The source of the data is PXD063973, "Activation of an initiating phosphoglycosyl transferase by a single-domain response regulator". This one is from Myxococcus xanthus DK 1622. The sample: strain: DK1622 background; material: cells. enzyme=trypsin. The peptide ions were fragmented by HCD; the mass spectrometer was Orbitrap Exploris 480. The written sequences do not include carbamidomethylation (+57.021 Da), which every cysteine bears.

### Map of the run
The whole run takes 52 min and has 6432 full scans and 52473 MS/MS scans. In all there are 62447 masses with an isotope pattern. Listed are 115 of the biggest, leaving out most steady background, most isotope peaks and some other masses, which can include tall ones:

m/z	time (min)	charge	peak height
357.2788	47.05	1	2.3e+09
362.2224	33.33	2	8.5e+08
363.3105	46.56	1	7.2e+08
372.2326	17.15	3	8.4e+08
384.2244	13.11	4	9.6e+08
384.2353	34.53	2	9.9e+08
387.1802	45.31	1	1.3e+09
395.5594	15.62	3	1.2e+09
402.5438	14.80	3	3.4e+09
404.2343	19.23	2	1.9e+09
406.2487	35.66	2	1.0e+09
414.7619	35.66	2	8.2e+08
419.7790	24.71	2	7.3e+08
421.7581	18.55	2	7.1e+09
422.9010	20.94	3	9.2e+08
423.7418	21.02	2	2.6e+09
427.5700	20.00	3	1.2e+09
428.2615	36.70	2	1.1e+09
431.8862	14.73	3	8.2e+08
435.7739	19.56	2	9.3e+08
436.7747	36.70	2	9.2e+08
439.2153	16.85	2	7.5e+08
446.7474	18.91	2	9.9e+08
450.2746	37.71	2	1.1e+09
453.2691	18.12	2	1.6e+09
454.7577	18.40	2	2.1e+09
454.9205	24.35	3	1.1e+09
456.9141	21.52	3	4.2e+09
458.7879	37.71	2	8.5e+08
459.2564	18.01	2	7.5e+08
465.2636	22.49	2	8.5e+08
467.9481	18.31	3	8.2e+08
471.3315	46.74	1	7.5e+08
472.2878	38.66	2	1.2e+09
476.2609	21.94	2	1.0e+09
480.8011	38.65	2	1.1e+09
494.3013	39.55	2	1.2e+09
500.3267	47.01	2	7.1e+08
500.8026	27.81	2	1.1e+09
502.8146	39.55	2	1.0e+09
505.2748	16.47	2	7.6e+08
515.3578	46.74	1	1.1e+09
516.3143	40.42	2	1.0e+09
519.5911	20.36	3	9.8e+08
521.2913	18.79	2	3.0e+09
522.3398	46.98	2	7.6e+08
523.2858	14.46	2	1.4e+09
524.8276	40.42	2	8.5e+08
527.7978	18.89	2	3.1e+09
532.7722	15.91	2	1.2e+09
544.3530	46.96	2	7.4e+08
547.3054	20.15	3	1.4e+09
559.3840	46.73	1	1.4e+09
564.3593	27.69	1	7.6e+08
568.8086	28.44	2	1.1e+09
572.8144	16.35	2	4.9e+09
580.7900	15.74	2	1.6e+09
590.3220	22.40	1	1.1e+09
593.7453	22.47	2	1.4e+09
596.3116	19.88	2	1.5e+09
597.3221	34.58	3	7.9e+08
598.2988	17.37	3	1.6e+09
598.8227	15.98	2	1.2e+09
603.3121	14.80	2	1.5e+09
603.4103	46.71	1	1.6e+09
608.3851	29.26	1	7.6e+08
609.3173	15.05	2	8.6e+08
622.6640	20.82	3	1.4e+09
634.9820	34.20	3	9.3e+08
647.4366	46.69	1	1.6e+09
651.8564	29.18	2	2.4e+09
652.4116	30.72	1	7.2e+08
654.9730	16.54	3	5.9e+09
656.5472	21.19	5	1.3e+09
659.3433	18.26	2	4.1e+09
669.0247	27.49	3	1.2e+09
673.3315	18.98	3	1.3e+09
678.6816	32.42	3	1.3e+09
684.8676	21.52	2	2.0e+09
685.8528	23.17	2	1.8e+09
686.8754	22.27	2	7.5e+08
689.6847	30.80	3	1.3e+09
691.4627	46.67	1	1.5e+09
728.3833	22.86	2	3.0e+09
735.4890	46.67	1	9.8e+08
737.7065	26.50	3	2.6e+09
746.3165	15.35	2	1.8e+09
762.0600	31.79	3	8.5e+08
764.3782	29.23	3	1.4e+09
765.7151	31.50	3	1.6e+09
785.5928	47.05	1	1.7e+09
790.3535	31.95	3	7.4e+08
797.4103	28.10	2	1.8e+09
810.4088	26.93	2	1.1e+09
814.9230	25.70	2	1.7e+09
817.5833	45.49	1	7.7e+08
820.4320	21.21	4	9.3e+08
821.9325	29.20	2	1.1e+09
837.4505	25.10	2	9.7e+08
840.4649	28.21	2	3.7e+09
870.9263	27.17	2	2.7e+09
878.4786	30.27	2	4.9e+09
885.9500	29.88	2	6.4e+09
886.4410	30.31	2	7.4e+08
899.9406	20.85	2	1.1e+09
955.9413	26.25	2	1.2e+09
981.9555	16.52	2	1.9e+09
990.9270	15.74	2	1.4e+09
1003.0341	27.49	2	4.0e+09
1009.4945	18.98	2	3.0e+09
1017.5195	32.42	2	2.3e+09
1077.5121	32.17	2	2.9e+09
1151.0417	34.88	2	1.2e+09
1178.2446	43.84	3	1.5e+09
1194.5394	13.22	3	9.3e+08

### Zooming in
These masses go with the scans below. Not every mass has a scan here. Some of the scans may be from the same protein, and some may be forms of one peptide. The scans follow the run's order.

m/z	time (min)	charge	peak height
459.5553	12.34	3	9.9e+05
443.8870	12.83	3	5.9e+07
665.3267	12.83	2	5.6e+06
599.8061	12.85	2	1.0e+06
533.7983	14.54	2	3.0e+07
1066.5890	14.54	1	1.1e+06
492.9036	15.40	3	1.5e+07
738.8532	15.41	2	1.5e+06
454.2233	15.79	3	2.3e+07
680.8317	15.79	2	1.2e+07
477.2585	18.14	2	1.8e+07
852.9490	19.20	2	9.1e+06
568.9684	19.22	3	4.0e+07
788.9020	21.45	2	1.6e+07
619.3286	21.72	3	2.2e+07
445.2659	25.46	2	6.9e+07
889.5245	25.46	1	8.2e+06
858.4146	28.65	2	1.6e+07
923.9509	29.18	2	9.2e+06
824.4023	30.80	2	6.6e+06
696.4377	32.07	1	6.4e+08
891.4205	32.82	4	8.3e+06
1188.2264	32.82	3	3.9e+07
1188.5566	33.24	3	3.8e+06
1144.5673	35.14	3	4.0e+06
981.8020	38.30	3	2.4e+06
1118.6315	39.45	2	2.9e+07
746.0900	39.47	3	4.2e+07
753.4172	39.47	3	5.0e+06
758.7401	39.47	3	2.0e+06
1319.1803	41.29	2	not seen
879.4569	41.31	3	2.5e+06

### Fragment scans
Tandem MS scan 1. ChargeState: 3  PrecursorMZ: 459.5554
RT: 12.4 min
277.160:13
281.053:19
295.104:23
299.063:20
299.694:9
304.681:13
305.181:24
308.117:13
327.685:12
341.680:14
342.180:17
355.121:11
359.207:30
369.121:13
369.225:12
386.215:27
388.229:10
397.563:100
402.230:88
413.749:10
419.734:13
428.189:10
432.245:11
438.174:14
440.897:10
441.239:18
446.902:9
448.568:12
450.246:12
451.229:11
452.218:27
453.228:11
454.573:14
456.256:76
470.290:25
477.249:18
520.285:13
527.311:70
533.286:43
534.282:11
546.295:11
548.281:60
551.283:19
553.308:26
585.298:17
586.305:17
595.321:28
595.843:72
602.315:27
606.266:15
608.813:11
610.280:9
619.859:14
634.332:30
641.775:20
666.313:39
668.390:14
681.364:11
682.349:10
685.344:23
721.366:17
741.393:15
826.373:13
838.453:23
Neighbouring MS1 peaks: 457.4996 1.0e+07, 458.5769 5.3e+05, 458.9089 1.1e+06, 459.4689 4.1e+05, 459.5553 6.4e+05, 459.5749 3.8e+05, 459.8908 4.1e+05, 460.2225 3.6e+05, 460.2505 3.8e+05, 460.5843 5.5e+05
Proposed sequence: KAYGGAYDVM[Oxidation]ASK
Reliability: high, 99%
Ions assigned: y3 at 305.181; y4 at 452.218; b5 at 477.249; a6 at 520.285; y5-H2O at 533.286; b6 at 548.281; y5 at 551.283; y6-CH4SO at 602.315; y6 at 666.313; b8 at 826.373

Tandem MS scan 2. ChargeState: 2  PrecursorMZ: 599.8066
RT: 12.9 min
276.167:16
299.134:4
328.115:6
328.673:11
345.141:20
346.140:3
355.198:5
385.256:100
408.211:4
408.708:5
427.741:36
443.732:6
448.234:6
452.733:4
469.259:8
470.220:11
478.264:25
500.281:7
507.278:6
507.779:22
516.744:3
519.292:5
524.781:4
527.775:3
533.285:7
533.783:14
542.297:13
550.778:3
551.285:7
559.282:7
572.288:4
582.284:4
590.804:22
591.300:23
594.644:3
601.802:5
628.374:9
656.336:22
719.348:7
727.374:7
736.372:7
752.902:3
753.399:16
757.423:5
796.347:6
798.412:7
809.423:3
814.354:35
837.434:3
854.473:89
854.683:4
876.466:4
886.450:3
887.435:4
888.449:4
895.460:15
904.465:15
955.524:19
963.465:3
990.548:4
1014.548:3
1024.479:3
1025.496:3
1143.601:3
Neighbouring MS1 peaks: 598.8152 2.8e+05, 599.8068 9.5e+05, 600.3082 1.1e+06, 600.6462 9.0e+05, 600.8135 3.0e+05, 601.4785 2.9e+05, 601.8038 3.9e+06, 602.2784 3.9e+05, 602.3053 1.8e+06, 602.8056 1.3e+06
Proposed sequence: DQTPEKDPLR
Reliability: high, 99%
Ions assigned: b3-NH3 at 328.115; b3 at 345.141; PEK internal at 355.198; y3 at 385.256; y7^2 at 427.741; y8-H2O^2 at 469.259; y8^2 at 478.264; y4 at 500.281; y9-H2O^2 at 533.285; y9-NH3^2 at 533.783; y9^2 at 542.297; prec-H2O^2 at 590.804; prec-NH3^2 at 591.300; y5 at 628.374; y6 at 757.423; b7-H2O at 796.347; b7 at 814.354; y7-NH3 at 837.434; y7 at 854.473; y8 at 955.524; b9 at 1024.479

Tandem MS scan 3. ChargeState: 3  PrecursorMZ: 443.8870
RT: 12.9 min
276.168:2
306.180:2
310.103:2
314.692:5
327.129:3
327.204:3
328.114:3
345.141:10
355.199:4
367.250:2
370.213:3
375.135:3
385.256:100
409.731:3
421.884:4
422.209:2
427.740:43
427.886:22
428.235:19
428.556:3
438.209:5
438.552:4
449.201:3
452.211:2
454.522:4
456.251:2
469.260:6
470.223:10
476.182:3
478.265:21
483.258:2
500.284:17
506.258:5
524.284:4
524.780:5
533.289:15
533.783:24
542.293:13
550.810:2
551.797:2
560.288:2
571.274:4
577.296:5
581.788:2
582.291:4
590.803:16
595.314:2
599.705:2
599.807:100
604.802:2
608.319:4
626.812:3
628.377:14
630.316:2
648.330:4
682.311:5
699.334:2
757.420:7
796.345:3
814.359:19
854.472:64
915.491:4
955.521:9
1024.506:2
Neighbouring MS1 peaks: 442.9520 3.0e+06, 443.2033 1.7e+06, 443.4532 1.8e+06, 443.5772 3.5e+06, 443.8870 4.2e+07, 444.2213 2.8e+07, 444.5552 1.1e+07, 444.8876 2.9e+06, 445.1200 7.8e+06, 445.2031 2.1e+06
Relative to scan 2, the neutral mass is about 131.04 Da heavier. Recurring here: that scan's y4, y5, y6, y7, y7^2, y8, y8^2 and y9^2. Shifted by that mass: that scan's b3 to 476.182 (b4 here).
Proposed sequence: MDQTPEKDPLR
Reliability: high, 99%
Ions assigned: y5-NH3^2 at 306.180; y5^2 at 314.692; DQT-H2O internal at 327.129; DQT internal at 345.141; PEK internal at 355.199; b3 at 375.135; y3 at 385.256; y7^2 at 427.740; prec-NH3^3 at 438.209; y8-H2O^2 at 469.260; PEKD internal at 470.223; b4 at 476.182; y8^2 at 478.265; y4-NH3 at 483.258; y4 at 500.284; y9-H2O^2 at 533.289; y9-NH3^2 at 533.783; y9^2 at 542.293; y10-H2O^2 at 590.803; y10^2 at 599.807; y5 at 628.377; y6 at 757.420; y7 at 854.472; y8 at 955.521

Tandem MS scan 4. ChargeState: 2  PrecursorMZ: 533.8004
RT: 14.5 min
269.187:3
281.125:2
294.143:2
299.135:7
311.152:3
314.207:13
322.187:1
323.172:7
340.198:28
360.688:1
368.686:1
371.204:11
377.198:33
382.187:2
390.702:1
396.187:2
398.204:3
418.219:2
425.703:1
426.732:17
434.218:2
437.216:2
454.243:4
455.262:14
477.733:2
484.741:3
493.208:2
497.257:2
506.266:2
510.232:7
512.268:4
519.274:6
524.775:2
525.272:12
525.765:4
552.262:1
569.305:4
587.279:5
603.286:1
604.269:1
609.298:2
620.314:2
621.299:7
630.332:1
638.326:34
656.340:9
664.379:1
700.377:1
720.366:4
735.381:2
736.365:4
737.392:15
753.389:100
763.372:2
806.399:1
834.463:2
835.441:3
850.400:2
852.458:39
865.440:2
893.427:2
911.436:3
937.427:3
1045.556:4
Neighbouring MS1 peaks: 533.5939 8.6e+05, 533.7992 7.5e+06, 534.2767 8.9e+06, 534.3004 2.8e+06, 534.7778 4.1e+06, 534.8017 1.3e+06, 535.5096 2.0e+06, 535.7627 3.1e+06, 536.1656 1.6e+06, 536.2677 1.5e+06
Proposed sequence: TIVPSNPNKP
Reliability: high, 99%
Ions assigned: PSN-H2O internal at 281.125; PSN internal at 299.135; b3 at 314.207; y3-H2O at 340.198; y7-NH3^2 at 368.686; y7^2 at 377.198; PSNP internal at 396.187; VPSN internal at 398.204; y8-NH3^2 at 418.219; y8^2 at 426.732; NPNK internal at 454.243; y4 at 455.262; PSNPN internal at 510.232; y5 at 569.305; y6-H2O at 638.326; y6 at 656.340; y7-H2O at 735.381; y7-NH3 at 736.365; y7 at 753.389; b8-NH3 at 806.399; y8 at 852.458

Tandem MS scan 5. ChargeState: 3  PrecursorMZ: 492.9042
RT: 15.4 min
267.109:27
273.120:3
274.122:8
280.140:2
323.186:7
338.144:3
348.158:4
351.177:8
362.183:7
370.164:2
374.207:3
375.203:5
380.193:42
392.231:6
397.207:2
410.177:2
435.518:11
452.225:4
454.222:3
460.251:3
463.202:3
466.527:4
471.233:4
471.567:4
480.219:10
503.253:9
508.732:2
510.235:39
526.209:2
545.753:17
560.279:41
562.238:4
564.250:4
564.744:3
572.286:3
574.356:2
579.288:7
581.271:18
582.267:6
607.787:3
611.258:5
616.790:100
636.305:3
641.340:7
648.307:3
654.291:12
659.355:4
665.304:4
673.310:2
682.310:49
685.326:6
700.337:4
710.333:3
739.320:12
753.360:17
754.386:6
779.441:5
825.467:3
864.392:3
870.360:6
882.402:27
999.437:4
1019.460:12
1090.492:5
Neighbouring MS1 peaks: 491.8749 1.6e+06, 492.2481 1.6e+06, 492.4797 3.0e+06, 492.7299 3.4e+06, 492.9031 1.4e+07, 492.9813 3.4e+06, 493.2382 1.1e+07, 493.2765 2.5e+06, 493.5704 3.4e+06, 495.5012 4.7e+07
Proposed sequence: LMAAAHEVCPYSK
Reliability: high, 99%
Ions assigned: HE internal at 267.109; MAA internal at 274.122; AAH internal at 280.140; AHE internal at 338.144; PYS internal at 348.158; AAAH internal at 351.177; y3 at 397.207; y8^2 at 510.235; HEVC internal at 526.209; y9^2 at 545.753; y10^2 at 581.271; y11-H2O^2 at 607.787; y11^2 at 616.790; y5 at 654.291; y12-H2O^2 at 673.310; y12^2 at 682.310; y6 at 753.360; y7-H2O at 864.392; y7 at 882.402; y8 at 1019.460; y9 at 1090.492

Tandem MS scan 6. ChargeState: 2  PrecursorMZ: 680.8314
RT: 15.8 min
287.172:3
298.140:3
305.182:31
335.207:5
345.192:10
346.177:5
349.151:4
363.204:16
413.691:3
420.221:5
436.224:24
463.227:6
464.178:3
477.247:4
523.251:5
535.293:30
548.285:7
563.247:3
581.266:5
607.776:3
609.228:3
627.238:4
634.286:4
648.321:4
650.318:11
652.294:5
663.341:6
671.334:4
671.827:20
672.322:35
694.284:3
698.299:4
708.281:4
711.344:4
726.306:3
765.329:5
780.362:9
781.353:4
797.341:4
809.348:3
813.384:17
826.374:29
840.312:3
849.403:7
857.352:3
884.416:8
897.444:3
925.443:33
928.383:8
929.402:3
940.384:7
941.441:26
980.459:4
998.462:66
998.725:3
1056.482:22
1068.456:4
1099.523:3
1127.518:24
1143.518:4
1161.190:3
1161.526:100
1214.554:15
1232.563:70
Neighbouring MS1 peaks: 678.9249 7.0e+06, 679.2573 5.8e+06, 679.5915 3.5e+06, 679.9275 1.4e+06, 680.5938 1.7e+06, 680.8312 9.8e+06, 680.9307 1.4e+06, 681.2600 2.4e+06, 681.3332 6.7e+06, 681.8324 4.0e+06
Relative to scan 1, this peptide measures about 16.00 Da lighter. Recurring here: scan 1's b5, b6, b8 and y3. Shifted by that mass: scan 1's y4 to 436.224, y5 to 535.293, y6 to 650.318.
Proposed sequence: KAYGGAYDVMASK
Reliability: high, 99%
Ions assigned: y3-H2O at 287.172; y3 at 305.182; a3 at 335.207; b3-H2O at 345.192; b3-NH3 at 346.177; AYGG internal at 349.151; b3 at 363.204; b8^2 at 413.691; b4 at 420.221; y4 at 436.224; b9^2 at 463.227; b5 at 477.247; y5 at 535.293; b6 at 548.285; y11^2 at 581.266; b12^2 at 607.776; y6 at 650.318; prec-H2O^2 at 671.827; prec-NH3^2 at 672.322; b7 at 711.344; b8-NH3 at 809.348; y7 at 813.384; b8 at 826.374; y8 at 884.416; a9 at 897.444; b9 at 925.443; y9 at 941.441; y10-H2O at 980.459; y10 at 998.462; b10 at 1056.482; a11 at 1099.523; b11 at 1127.518; y11-H2O at 1143.518; y11 at 1161.526; b12 at 1214.554; y12 at 1232.563

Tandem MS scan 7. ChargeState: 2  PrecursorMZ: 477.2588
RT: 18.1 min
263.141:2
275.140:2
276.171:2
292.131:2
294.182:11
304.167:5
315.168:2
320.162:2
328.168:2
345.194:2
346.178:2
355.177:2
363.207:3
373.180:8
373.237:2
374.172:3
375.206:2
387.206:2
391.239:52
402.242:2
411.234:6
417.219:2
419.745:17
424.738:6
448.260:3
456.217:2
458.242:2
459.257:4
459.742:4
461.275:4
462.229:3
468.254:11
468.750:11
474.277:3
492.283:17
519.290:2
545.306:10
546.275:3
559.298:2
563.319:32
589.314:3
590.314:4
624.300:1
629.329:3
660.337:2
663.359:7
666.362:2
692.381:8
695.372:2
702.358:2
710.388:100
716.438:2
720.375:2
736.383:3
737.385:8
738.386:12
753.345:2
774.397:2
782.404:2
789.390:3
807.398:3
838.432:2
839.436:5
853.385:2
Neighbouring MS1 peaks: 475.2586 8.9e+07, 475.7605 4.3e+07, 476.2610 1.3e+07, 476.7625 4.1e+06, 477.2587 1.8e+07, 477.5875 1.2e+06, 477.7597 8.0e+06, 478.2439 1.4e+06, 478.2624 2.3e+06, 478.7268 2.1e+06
Proposed sequence: DKFATPFK
Reliability: high, 99%
Ions assigned: y2-H2O at 276.171; y2 at 294.182; FAT internal at 320.162; TPF-H2O internal at 328.168; TPF internal at 346.178; a3 at 363.207; b3-NH3 at 374.172; y7-NH3^2 at 411.234; y7^2 at 419.745; prec-H2O^2 at 468.254; prec-NH3^2 at 468.750; y4-H2O at 474.277; y4 at 492.283; y5-H2O at 545.306; y5 at 563.319; b6 at 660.337; y6-H2O at 692.381; y6 at 710.388; b7-H2O at 789.390; b7 at 807.398

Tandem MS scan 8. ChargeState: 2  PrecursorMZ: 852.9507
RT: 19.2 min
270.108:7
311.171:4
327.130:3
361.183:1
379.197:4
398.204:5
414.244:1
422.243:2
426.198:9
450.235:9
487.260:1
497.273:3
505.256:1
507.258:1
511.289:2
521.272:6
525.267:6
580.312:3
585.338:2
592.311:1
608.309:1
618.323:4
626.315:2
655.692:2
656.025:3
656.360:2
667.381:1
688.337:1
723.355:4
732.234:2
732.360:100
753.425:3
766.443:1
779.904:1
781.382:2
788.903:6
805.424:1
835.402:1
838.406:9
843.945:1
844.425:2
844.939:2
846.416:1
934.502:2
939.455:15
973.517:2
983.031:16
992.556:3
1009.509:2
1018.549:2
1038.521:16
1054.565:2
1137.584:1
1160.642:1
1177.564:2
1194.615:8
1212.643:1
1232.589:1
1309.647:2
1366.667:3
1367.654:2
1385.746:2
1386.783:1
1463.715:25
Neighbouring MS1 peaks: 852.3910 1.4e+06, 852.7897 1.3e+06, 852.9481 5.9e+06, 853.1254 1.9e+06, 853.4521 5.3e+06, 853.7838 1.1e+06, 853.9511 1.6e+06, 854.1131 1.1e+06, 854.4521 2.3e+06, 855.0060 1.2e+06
Proposed sequence: KIPGDGVVTGYGTVEGR
Reliability: high, 99%
Ions assigned: PGD internal at 270.108; PGDG internal at 327.130; y3 at 361.183; PGDGV internal at 426.198; b5 at 511.289; PGDGVV internal at 525.267; y6 at 618.323; b7 at 667.381; y15-H2O^2 at 723.355; y15^2 at 732.360; b8 at 766.443; y16-H2O^2 at 779.904; y7 at 781.382; y16^2 at 788.903; y8 at 838.406; prec-H2O^2 at 843.945; y9 at 939.455; y10 at 1038.521; y11 at 1137.584; y12 at 1194.615; y13 at 1309.647; y14 at 1366.667; y15 at 1463.715

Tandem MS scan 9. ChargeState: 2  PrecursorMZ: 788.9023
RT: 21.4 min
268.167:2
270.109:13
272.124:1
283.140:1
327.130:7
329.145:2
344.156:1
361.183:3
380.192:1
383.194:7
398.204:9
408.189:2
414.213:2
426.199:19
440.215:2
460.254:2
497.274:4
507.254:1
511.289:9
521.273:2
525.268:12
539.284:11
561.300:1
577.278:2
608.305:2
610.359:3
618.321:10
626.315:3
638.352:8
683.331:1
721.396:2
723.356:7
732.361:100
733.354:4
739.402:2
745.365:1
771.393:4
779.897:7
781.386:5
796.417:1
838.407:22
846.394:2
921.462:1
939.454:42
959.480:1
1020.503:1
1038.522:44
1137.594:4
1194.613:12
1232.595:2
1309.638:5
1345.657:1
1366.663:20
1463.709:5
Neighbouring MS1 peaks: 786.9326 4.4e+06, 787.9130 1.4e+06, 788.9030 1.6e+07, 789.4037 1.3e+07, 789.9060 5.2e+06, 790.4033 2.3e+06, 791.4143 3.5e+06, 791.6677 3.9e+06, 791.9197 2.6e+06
Relative to scan 8, the neutral mass is about 128.10 Da lighter. Recurring here: scan 8's y9, y10, y11, y12, y13, y14, y15 and y15^2. Moved by the same mass: that scan's b5 to 383.194 (b4 here), b7 to 539.284 (b6 here), b8 to 638.352 (b7 here).
Proposed sequence: IPGDGVVTGYGTVEGR
Reliability: high, 99%
Ions assigned: b3 at 268.167; PGD internal at 270.109; DGV internal at 272.124; PGDG internal at 327.130; GDGV internal at 329.145; y3-NH3 at 344.156; y3 at 361.183; b4 at 383.194; PGDGV internal at 426.199; b5 at 440.215; y4 at 460.254; a6 at 511.289; b6-H2O at 521.273; PGDGVV internal at 525.268; b6 at 539.284; y5 at 561.300; a7 at 610.359; y6 at 618.321; b7 at 638.352; b8-H2O at 721.396; y15-H2O^2 at 723.356; y15^2 at 732.361; b8 at 739.402; prec-H2O^2 at 779.897; y7 at 781.386; b9 at 796.417; y8 at 838.407; y9 at 939.454; b10 at 959.480; y10-H2O at 1020.503; y10 at 1038.522; y11 at 1137.594; y12 at 1194.613; y13 at 1309.638; b14 at 1345.657; y14 at 1366.663; y15 at 1463.709

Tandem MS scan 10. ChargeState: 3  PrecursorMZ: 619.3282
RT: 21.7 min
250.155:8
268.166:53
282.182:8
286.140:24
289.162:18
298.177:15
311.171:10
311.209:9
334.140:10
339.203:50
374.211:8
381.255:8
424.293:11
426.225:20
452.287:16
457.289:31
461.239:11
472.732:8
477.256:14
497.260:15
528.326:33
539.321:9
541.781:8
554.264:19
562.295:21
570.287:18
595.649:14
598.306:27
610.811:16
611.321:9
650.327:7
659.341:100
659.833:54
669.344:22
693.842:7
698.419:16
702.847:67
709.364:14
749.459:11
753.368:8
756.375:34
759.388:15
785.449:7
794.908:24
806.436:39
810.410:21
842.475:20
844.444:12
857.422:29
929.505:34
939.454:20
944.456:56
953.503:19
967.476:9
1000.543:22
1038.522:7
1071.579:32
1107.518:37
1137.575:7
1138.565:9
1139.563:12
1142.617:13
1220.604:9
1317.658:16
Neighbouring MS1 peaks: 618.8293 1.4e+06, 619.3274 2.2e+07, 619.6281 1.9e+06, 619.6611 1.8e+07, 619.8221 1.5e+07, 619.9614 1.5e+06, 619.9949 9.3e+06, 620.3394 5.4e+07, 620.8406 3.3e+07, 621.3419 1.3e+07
Proposed sequence: APVAISPLYSTSATAHGGR
Reliability: high, 99%
Ions assigned: b3-H2O at 250.155; b3 at 268.166; y3 at 289.162; ISP internal at 298.177; a4 at 311.209; b4 at 339.203; PLY internal at 374.211; a5 at 424.293; y4 at 426.225; b5 at 452.287; SPLY internal at 461.239; y10^2 at 472.732; y5 at 497.260; b6 at 539.321; y11^2 at 554.264; y18^3 at 595.649; y6 at 598.306; y12^2 at 610.811; y13-H2O^2 at 650.327; y7 at 669.344; y14-H2O^2 at 693.842; y14^2 at 702.847; b8 at 749.459; y8 at 756.375; y15^2 at 759.388; y16^2 at 794.908; y17^2 at 844.444; y9 at 857.422; y10 at 944.456; y11 at 1107.518; y12 at 1220.604; y13 at 1317.658
Probably co-isolated: LSVETFGAASTR, charge 2, m/z 619.82; its peaks: y6 at 562.295; y7 at 709.364; y8 at 810.410; y9 at 939.454; y10 at 1038.522

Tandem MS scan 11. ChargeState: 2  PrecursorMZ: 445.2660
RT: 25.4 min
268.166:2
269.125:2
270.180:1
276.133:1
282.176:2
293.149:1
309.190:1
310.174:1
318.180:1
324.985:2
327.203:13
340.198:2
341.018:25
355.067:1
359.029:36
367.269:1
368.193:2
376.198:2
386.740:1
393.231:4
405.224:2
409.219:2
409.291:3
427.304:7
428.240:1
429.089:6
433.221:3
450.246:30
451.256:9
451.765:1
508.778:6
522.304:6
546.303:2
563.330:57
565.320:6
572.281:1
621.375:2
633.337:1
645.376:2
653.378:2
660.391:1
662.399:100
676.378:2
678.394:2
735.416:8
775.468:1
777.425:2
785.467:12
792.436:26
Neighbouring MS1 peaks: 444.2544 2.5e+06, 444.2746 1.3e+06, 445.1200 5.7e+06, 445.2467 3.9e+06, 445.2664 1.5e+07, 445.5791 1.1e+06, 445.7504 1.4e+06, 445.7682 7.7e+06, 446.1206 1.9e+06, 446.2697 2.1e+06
Proposed sequence: NIVIGFAR
Reliability: high, 99%
Ions assigned: VIG internal at 270.180; GFA internal at 276.133; b3-H2O at 309.190; b3-NH3 at 310.174; IGF internal at 318.180; b3 at 327.203; y3-NH3 at 376.198; y4-NH3 at 433.221; y4 at 450.246; y5-NH3 at 546.303; y5 at 563.330; y6-NH3 at 645.376; y6 at 662.399

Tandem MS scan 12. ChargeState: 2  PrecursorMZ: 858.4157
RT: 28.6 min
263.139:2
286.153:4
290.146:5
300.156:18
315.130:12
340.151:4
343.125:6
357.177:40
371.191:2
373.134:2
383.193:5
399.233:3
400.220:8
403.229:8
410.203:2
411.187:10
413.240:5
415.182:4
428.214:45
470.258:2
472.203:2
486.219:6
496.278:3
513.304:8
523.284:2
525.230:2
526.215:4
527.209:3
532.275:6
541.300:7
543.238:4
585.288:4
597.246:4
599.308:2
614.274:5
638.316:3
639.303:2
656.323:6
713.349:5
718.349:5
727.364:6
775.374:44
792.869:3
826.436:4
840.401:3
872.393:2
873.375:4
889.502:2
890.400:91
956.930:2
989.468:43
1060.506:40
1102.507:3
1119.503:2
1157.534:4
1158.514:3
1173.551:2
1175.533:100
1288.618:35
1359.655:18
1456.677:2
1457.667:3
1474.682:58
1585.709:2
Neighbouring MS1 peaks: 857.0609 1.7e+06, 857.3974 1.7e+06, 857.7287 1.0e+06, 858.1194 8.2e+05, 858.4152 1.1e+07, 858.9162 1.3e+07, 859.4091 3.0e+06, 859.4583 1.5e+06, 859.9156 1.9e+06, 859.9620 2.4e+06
Proposed sequence: no confident match

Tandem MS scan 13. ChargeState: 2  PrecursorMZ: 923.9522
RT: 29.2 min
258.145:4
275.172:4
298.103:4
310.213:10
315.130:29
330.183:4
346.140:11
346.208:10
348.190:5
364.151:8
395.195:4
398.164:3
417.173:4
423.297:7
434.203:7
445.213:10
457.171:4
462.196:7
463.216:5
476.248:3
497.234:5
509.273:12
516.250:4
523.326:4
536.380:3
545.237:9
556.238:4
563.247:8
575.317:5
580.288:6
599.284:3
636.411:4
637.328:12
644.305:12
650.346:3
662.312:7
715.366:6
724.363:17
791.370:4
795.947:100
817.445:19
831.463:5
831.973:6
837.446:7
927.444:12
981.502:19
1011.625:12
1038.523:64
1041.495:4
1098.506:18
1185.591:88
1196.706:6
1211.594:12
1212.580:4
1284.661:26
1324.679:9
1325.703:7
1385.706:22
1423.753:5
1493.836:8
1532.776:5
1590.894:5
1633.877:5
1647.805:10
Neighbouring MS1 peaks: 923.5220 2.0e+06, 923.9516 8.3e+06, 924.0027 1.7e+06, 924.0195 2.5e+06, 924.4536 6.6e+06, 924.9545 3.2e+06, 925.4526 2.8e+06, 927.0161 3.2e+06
Proposed sequence: AQDFTVFGGSLSGAYAQK
Reliability: high, 99%
Ions assigned: y2-NH3 at 258.145; y2 at 275.172; b3-NH3 at 298.103; b3 at 315.130; FTV-H2O internal at 330.183; DFT-H2O internal at 346.140; y3 at 346.208; FTV internal at 348.190; DFT internal at 364.151; a4 at 434.203; b4 at 462.196; DFTV internal at 463.216; y4 at 509.273; b5-H2O at 545.237; b5 at 563.247; y6 at 637.328; b6-H2O at 644.305; b6 at 662.312; y7 at 724.363; b7-H2O at 791.370; y8 at 837.446; y10 at 981.502; y11 at 1038.523; y12 at 1185.591; y13 at 1284.661; y14 at 1385.706; y15 at 1532.776; y16 at 1647.805

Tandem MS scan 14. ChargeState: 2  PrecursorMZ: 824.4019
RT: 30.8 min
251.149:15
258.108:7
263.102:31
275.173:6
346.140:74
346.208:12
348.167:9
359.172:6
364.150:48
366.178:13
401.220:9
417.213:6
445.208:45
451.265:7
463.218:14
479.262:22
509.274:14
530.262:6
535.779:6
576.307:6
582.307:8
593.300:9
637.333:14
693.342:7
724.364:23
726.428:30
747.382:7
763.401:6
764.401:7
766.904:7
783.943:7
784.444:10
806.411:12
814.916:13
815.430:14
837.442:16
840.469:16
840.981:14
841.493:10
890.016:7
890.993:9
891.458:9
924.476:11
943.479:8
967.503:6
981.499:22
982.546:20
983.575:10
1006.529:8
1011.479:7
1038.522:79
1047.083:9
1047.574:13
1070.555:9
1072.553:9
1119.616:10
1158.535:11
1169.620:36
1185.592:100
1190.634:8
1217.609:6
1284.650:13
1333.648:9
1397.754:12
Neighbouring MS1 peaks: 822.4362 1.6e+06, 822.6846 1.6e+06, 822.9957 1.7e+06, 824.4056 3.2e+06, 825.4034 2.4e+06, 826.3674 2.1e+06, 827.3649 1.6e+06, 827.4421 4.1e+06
Relative to scan 13, the neutral mass is about 199.10 Da lighter. The peaks in common include scan 13's y4, y6, y7, y8, y10, y11, y12 and y13. Shifted by that mass: that scan's b4 to 263.102 (b2 here), b5 to 364.150 (b3 here), b6 to 463.218 (b4 here).
Proposed sequence: DFTVFGGSLSGAYAQK
Reliability: high, 99%
Ions assigned: b2 at 263.102; y2 at 275.173; b3-H2O at 346.140; y3 at 346.208; b3 at 364.150; b4-H2O at 445.208; b4 at 463.218; y4 at 509.274; y12^2 at 593.300; y6 at 637.333; y7 at 724.364; y15^2 at 766.904; y8 at 837.442; y9 at 924.476; y10 at 981.499; b10 at 1011.479; y11 at 1038.522; y12 at 1185.592; y13 at 1284.650

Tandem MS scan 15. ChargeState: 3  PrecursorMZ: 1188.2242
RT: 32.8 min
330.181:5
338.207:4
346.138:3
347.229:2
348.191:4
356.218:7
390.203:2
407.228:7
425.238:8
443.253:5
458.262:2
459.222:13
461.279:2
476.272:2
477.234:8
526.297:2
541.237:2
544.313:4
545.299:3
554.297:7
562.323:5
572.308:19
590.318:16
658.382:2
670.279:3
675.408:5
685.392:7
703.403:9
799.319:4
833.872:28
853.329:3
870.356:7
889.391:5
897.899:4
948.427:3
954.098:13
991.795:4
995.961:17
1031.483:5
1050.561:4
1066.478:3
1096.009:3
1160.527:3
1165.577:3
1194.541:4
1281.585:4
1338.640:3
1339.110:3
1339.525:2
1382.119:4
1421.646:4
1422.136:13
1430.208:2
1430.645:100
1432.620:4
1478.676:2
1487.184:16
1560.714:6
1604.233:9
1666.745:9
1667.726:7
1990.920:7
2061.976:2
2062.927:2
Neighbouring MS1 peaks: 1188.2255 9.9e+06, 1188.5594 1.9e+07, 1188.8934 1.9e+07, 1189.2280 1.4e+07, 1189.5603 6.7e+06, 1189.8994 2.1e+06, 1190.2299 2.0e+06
Proposed sequence: ELLSFLPSNNQEEAPVQPCEDDAFRAEESLK
Reliability: high, 99%
Ions assigned: LSF-H2O internal at 330.181; b3-H2O at 338.207; y3 at 347.229; LSF internal at 348.191; b3 at 356.218; b4-H2O at 425.238; b4 at 443.253; y4-H2O at 458.262; LLSF internal at 461.279; y4 at 476.272; PSNNQ internal at 541.237; a5 at 562.323; b5-H2O at 572.308; b5 at 590.318; PSNNQE internal at 670.279; a6 at 675.408; b6-H2O at 685.392; b6 at 703.403; y14^2 at 833.872; y15-NH3^2 at 889.391; y15^2 at 897.899; y17^2 at 995.961; y18^2 at 1031.483; y9 at 1050.561; y19^2 at 1096.009; y20^2 at 1160.527; y10 at 1165.577; y22^2 at 1281.585; y24^2 at 1382.119; y25-H2O^2 at 1421.646; y25-NH3^2 at 1422.136; y25^2 at 1430.645; y26-NH3^2 at 1478.676; y26^2 at 1487.184; y27^2 at 1560.714; y28^2 at 1604.233; y14 at 1666.745; y17 at 1990.920; y18 at 2061.976

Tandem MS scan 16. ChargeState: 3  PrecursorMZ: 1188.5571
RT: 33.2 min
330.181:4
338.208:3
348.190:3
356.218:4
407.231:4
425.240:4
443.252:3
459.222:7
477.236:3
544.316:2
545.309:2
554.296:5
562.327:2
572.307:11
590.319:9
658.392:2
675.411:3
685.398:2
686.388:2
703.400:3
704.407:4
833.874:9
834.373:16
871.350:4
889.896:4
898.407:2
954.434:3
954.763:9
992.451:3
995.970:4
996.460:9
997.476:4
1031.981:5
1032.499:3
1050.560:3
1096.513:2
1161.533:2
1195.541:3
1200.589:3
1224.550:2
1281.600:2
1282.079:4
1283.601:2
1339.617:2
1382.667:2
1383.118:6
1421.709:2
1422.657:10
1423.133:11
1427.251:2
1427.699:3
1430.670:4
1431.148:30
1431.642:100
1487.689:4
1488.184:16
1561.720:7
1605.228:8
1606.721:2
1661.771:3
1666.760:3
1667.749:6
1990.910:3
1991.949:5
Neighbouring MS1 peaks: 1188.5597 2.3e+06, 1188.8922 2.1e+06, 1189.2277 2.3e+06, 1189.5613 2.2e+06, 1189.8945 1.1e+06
Proposed sequence: unassigned

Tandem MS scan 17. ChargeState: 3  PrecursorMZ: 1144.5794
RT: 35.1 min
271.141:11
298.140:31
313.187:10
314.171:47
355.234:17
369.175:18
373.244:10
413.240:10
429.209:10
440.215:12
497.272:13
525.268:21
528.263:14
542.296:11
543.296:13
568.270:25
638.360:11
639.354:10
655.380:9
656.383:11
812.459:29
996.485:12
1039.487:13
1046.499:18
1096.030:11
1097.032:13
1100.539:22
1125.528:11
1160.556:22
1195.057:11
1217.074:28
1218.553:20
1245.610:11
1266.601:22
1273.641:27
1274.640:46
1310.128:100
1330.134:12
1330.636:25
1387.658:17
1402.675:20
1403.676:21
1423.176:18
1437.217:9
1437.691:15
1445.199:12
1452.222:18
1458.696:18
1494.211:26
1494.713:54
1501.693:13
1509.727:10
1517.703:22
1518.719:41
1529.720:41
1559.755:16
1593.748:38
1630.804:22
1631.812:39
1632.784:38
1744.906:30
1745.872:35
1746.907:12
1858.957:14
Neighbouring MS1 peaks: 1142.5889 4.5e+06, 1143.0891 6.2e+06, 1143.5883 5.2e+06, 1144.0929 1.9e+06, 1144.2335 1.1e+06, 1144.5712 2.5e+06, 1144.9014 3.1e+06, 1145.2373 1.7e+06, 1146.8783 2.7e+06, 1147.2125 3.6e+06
Proposed sequence: unassigned

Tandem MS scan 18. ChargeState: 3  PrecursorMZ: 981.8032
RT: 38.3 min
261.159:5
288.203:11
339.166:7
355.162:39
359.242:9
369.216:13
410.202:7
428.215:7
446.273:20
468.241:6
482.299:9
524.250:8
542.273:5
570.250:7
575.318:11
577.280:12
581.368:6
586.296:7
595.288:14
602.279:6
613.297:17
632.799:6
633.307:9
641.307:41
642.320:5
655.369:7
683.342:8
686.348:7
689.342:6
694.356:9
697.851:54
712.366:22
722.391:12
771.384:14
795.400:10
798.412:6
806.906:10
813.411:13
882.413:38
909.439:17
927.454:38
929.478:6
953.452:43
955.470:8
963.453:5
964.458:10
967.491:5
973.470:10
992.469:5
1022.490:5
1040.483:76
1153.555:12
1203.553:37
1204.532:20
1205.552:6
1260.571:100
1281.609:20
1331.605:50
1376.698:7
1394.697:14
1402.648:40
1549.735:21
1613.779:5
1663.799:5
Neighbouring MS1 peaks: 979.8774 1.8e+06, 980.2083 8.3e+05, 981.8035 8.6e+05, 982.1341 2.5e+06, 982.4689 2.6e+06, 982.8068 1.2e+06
Proposed sequence: ELGGAGGAVTNPEQLFAAGYSACFESALR
Reliability: high, 99%
Ions assigned: LF internal at 261.159; y2 at 288.203; b4-H2O at 339.166; PEQ internal at 355.162; y3 at 359.242; b5-H2O at 410.202; b5 at 428.215; y4 at 446.273; b7-H2O at 524.250; y5 at 575.318; b8-H2O at 595.288; y10^2 at 602.279; b8 at 613.297; b9-H2O at 694.356; b9 at 712.366; y6 at 722.391; b10-H2O at 795.400; b10 at 813.411; y7 at 882.413; b11-H2O at 909.439; b11 at 927.454; y8 at 953.452; y9-H2O at 1022.490; y9 at 1040.483; b13 at 1153.555; y10 at 1203.553; y11 at 1260.571; b14 at 1281.609; y12 at 1331.605; b15-H2O at 1376.698; b15 at 1394.697; y13 at 1402.648; y14 at 1549.735

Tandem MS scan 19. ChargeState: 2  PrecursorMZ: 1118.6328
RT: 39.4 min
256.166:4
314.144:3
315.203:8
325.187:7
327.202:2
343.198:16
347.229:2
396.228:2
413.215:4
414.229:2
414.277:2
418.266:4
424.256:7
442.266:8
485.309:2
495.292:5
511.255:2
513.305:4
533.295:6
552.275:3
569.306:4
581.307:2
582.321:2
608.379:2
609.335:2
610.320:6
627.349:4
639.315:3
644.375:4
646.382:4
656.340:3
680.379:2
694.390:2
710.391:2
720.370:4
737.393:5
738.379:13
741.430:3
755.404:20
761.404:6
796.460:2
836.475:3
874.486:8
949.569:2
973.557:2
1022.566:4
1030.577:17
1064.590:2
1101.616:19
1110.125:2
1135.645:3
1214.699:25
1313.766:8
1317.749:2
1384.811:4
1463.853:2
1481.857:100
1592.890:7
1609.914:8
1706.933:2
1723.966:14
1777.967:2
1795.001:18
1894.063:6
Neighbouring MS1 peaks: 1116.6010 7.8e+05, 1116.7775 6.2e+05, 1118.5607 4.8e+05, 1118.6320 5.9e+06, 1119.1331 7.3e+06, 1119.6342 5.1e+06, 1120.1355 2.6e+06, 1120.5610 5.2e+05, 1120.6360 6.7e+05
Proposed sequence: SVGVVANQPAVLAGVLDIDASIK
Reliability: high, 99%
Ions assigned: VGV internal at 256.166; ANQ internal at 314.144; a4 at 315.203; b4-H2O at 325.187; GVVA internal at 327.202; b4 at 343.198; y3 at 347.229; VANQ internal at 413.215; y4 at 418.266; b5-H2O at 424.256; b5 at 442.266; a6 at 485.309; b6-H2O at 495.292; b6 at 513.305; y5 at 533.295; b7-H2O at 609.335; b7-NH3 at 610.320; b7 at 627.349; y6 at 646.382; b8-H2O at 737.393; b8-NH3 at 738.379; y15^2 at 741.430; b8 at 755.404; y7 at 761.404; y16-H2O^2 at 796.460; y8 at 874.486; y9 at 973.557; b11 at 1022.566; y10 at 1030.577; y11 at 1101.616; prec-NH3^2 at 1110.125; b12 at 1135.645; y12 at 1214.699; y13 at 1313.766; y14 at 1384.811; y15-H2O at 1463.853; y15 at 1481.857; y16-NH3 at 1592.890; y16 at 1609.914; y17-NH3 at 1706.933; y17 at 1723.966; y18-NH3 at 1777.967; y18 at 1795.001; y19 at 1894.063

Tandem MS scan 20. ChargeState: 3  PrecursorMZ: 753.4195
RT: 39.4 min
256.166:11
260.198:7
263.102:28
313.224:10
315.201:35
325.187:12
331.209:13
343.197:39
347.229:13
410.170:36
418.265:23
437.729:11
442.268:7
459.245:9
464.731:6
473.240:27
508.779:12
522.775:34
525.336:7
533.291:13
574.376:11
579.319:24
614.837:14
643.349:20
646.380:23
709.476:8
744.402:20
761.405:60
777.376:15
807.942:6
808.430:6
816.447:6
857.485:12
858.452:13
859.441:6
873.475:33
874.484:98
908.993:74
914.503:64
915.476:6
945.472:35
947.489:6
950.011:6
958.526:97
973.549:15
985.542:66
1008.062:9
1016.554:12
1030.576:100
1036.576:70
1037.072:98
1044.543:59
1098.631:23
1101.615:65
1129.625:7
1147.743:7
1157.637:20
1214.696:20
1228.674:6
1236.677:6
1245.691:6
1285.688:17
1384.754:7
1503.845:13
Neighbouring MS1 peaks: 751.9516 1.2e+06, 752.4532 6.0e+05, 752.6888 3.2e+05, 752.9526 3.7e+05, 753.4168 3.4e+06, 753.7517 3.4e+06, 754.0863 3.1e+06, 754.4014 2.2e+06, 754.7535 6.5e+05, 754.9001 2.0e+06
Proposed sequence: no confident match

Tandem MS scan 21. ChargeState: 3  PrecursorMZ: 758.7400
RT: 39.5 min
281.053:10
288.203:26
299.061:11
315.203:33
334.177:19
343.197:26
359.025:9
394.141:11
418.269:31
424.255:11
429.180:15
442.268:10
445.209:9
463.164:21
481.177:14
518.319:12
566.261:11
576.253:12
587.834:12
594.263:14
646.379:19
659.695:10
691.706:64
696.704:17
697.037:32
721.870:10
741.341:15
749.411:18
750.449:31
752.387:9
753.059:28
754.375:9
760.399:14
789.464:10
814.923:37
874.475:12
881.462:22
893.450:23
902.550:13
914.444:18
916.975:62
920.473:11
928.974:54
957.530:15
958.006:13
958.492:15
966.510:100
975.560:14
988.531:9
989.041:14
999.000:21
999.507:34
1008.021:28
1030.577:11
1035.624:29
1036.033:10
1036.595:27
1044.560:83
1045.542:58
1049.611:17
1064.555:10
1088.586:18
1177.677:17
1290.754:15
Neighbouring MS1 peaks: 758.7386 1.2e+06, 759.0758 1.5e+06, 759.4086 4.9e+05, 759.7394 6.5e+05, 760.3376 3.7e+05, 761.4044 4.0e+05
Proposed sequence: no peptide assigned

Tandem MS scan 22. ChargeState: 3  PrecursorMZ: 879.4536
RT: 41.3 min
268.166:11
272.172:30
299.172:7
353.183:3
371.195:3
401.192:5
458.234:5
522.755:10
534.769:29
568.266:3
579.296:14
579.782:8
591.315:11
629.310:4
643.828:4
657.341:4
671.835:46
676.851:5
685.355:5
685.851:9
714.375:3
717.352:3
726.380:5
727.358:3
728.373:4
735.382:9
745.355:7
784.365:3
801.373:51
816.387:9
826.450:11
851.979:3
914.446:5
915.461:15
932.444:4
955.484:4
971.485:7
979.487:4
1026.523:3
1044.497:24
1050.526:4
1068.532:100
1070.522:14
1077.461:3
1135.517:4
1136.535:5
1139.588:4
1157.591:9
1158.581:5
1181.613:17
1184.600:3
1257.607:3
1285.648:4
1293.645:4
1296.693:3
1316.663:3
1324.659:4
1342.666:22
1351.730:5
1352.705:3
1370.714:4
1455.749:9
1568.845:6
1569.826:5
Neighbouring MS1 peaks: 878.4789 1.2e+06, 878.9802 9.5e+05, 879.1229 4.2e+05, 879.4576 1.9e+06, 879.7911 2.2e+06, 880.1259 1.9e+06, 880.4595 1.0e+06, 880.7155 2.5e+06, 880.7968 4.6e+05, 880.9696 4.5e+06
Proposed sequence: TPDGGFGLAVELQGILPGIPNDEAQK
Reliability: fairly high, 90%
Ions assigned: LPG internal at 268.166; LQG internal at 299.172; ELQ-H2O internal at 353.183; ELQ internal at 371.195; y7^2 at 401.192; y10^2 at 534.769; y11^2 at 591.315; b8 at 745.355; y7 at 801.373; b9 at 816.387; y8 at 914.446; b10 at 915.461; y9 at 971.485; b11 at 1044.497; y10-H2O at 1050.526; y10 at 1068.532; b12-H2O at 1139.588; b12 at 1157.591; y11 at 1181.613; b13 at 1285.648; b14-H2O at 1324.659; b14 at 1342.666; y13 at 1351.730; b15 at 1455.749; b16 at 1568.845

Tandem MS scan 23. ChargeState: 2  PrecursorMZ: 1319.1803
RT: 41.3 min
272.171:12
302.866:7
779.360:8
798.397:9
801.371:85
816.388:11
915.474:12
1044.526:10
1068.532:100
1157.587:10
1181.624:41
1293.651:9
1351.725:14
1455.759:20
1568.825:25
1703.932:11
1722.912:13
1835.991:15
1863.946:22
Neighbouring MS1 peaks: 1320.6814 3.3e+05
Proposed sequence: TPDGGFGLAVELQGILPGIPNDEAQK with an M+1 precursor
Reliability: fairly high, 90%
Ions assigned: y7 at 801.371; b9 at 816.388; b10 at 915.474; y10 at 1068.532; b12 at 1157.587; y11 at 1181.624; y13 at 1351.725; b15 at 1455.759; b16 at 1568.825; b18 at 1722.912; b19 at 1835.991

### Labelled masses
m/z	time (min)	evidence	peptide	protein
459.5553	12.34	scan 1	KAYGGAYDVM[Oxidation]ASK	pccB
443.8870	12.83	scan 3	MDQTPEKDPLR	pccB
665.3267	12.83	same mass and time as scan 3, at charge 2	MDQTPEKDPLR	pccB
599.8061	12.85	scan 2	DQTPEKDPLR	pccB
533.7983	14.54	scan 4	TIVPSNPNKP	pccB
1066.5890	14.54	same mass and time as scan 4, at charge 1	TIVPSNPNKP	pccB
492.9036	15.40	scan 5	LMAAAHEVCPYSK	ohr
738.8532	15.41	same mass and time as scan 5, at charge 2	LMAAAHEVCPYSK	ohr
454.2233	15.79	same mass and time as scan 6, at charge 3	KAYGGAYDVMASK	pccB
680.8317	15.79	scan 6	KAYGGAYDVMASK	pccB
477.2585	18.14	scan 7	DKFATPFK	pccB
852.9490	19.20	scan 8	KIPGDGVVTGYGTVEGR	pccB
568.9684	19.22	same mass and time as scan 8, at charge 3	KIPGDGVVTGYGTVEGR	pccB
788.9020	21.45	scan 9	IPGDGVVTGYGTVEGR	pccB
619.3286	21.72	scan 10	APVAISPLYSTSATAHGGR	ohr
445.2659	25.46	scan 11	NIVIGFAR	pccB
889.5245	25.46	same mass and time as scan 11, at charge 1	NIVIGFAR	pccB
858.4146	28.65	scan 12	unlabelled	-
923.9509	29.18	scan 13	AQDFTVFGGSLSGAYAQK	pccB
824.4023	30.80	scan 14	DFTVFGGSLSGAYAQK	pccB
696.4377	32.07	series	likely a PEG-type polymer or detergent, one of a series with steps of C2H4O	-
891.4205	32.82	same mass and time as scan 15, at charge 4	ELLSFLPSNNQEEAPVQPCEDDAFRAEESLK	pccB
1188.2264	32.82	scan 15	ELLSFLPSNNQEEAPVQPCEDDAFRAEESLK	pccB
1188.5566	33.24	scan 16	unlabelled	-
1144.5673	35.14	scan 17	unlabelled	-
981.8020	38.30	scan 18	ELGGAGGAVTNPEQLFAAGYSACFESALR	ohr
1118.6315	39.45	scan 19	SVGVVANQPAVLAGVLDIDASIK	pccB
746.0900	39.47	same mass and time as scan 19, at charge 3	SVGVVANQPAVLAGVLDIDASIK	pccB
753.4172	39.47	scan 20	unlabelled	-
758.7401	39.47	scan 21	unlabelled	-
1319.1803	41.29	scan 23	TPDGGFGLAVELQGILPGIPNDEAQK with an M+1 precursor	ohr
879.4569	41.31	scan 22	TPDGGFGLAVELQGILPGIPNDEAQK	ohr

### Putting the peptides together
- Scans 1, 2, 3, 4, 6, 7, 8, 9, 11, 13, 14, 15 and 19: 12 peptides of Propionyl-CoA carboxylase beta chain (pccB, Q1DDA0). These scans cover residues 1-11, 74-90, 96-113, 246-286, 312-319, 324-346, 406-418 and 469-476 of its 520 residues.
- Scans 5, 10, 18, 22 and 23: 4 peptides of Organic hydroperoxide resistance protein (ohr, Q1DEK0). These scans cover residues 2-20, 40-68 and 93-131 of its 145 residues.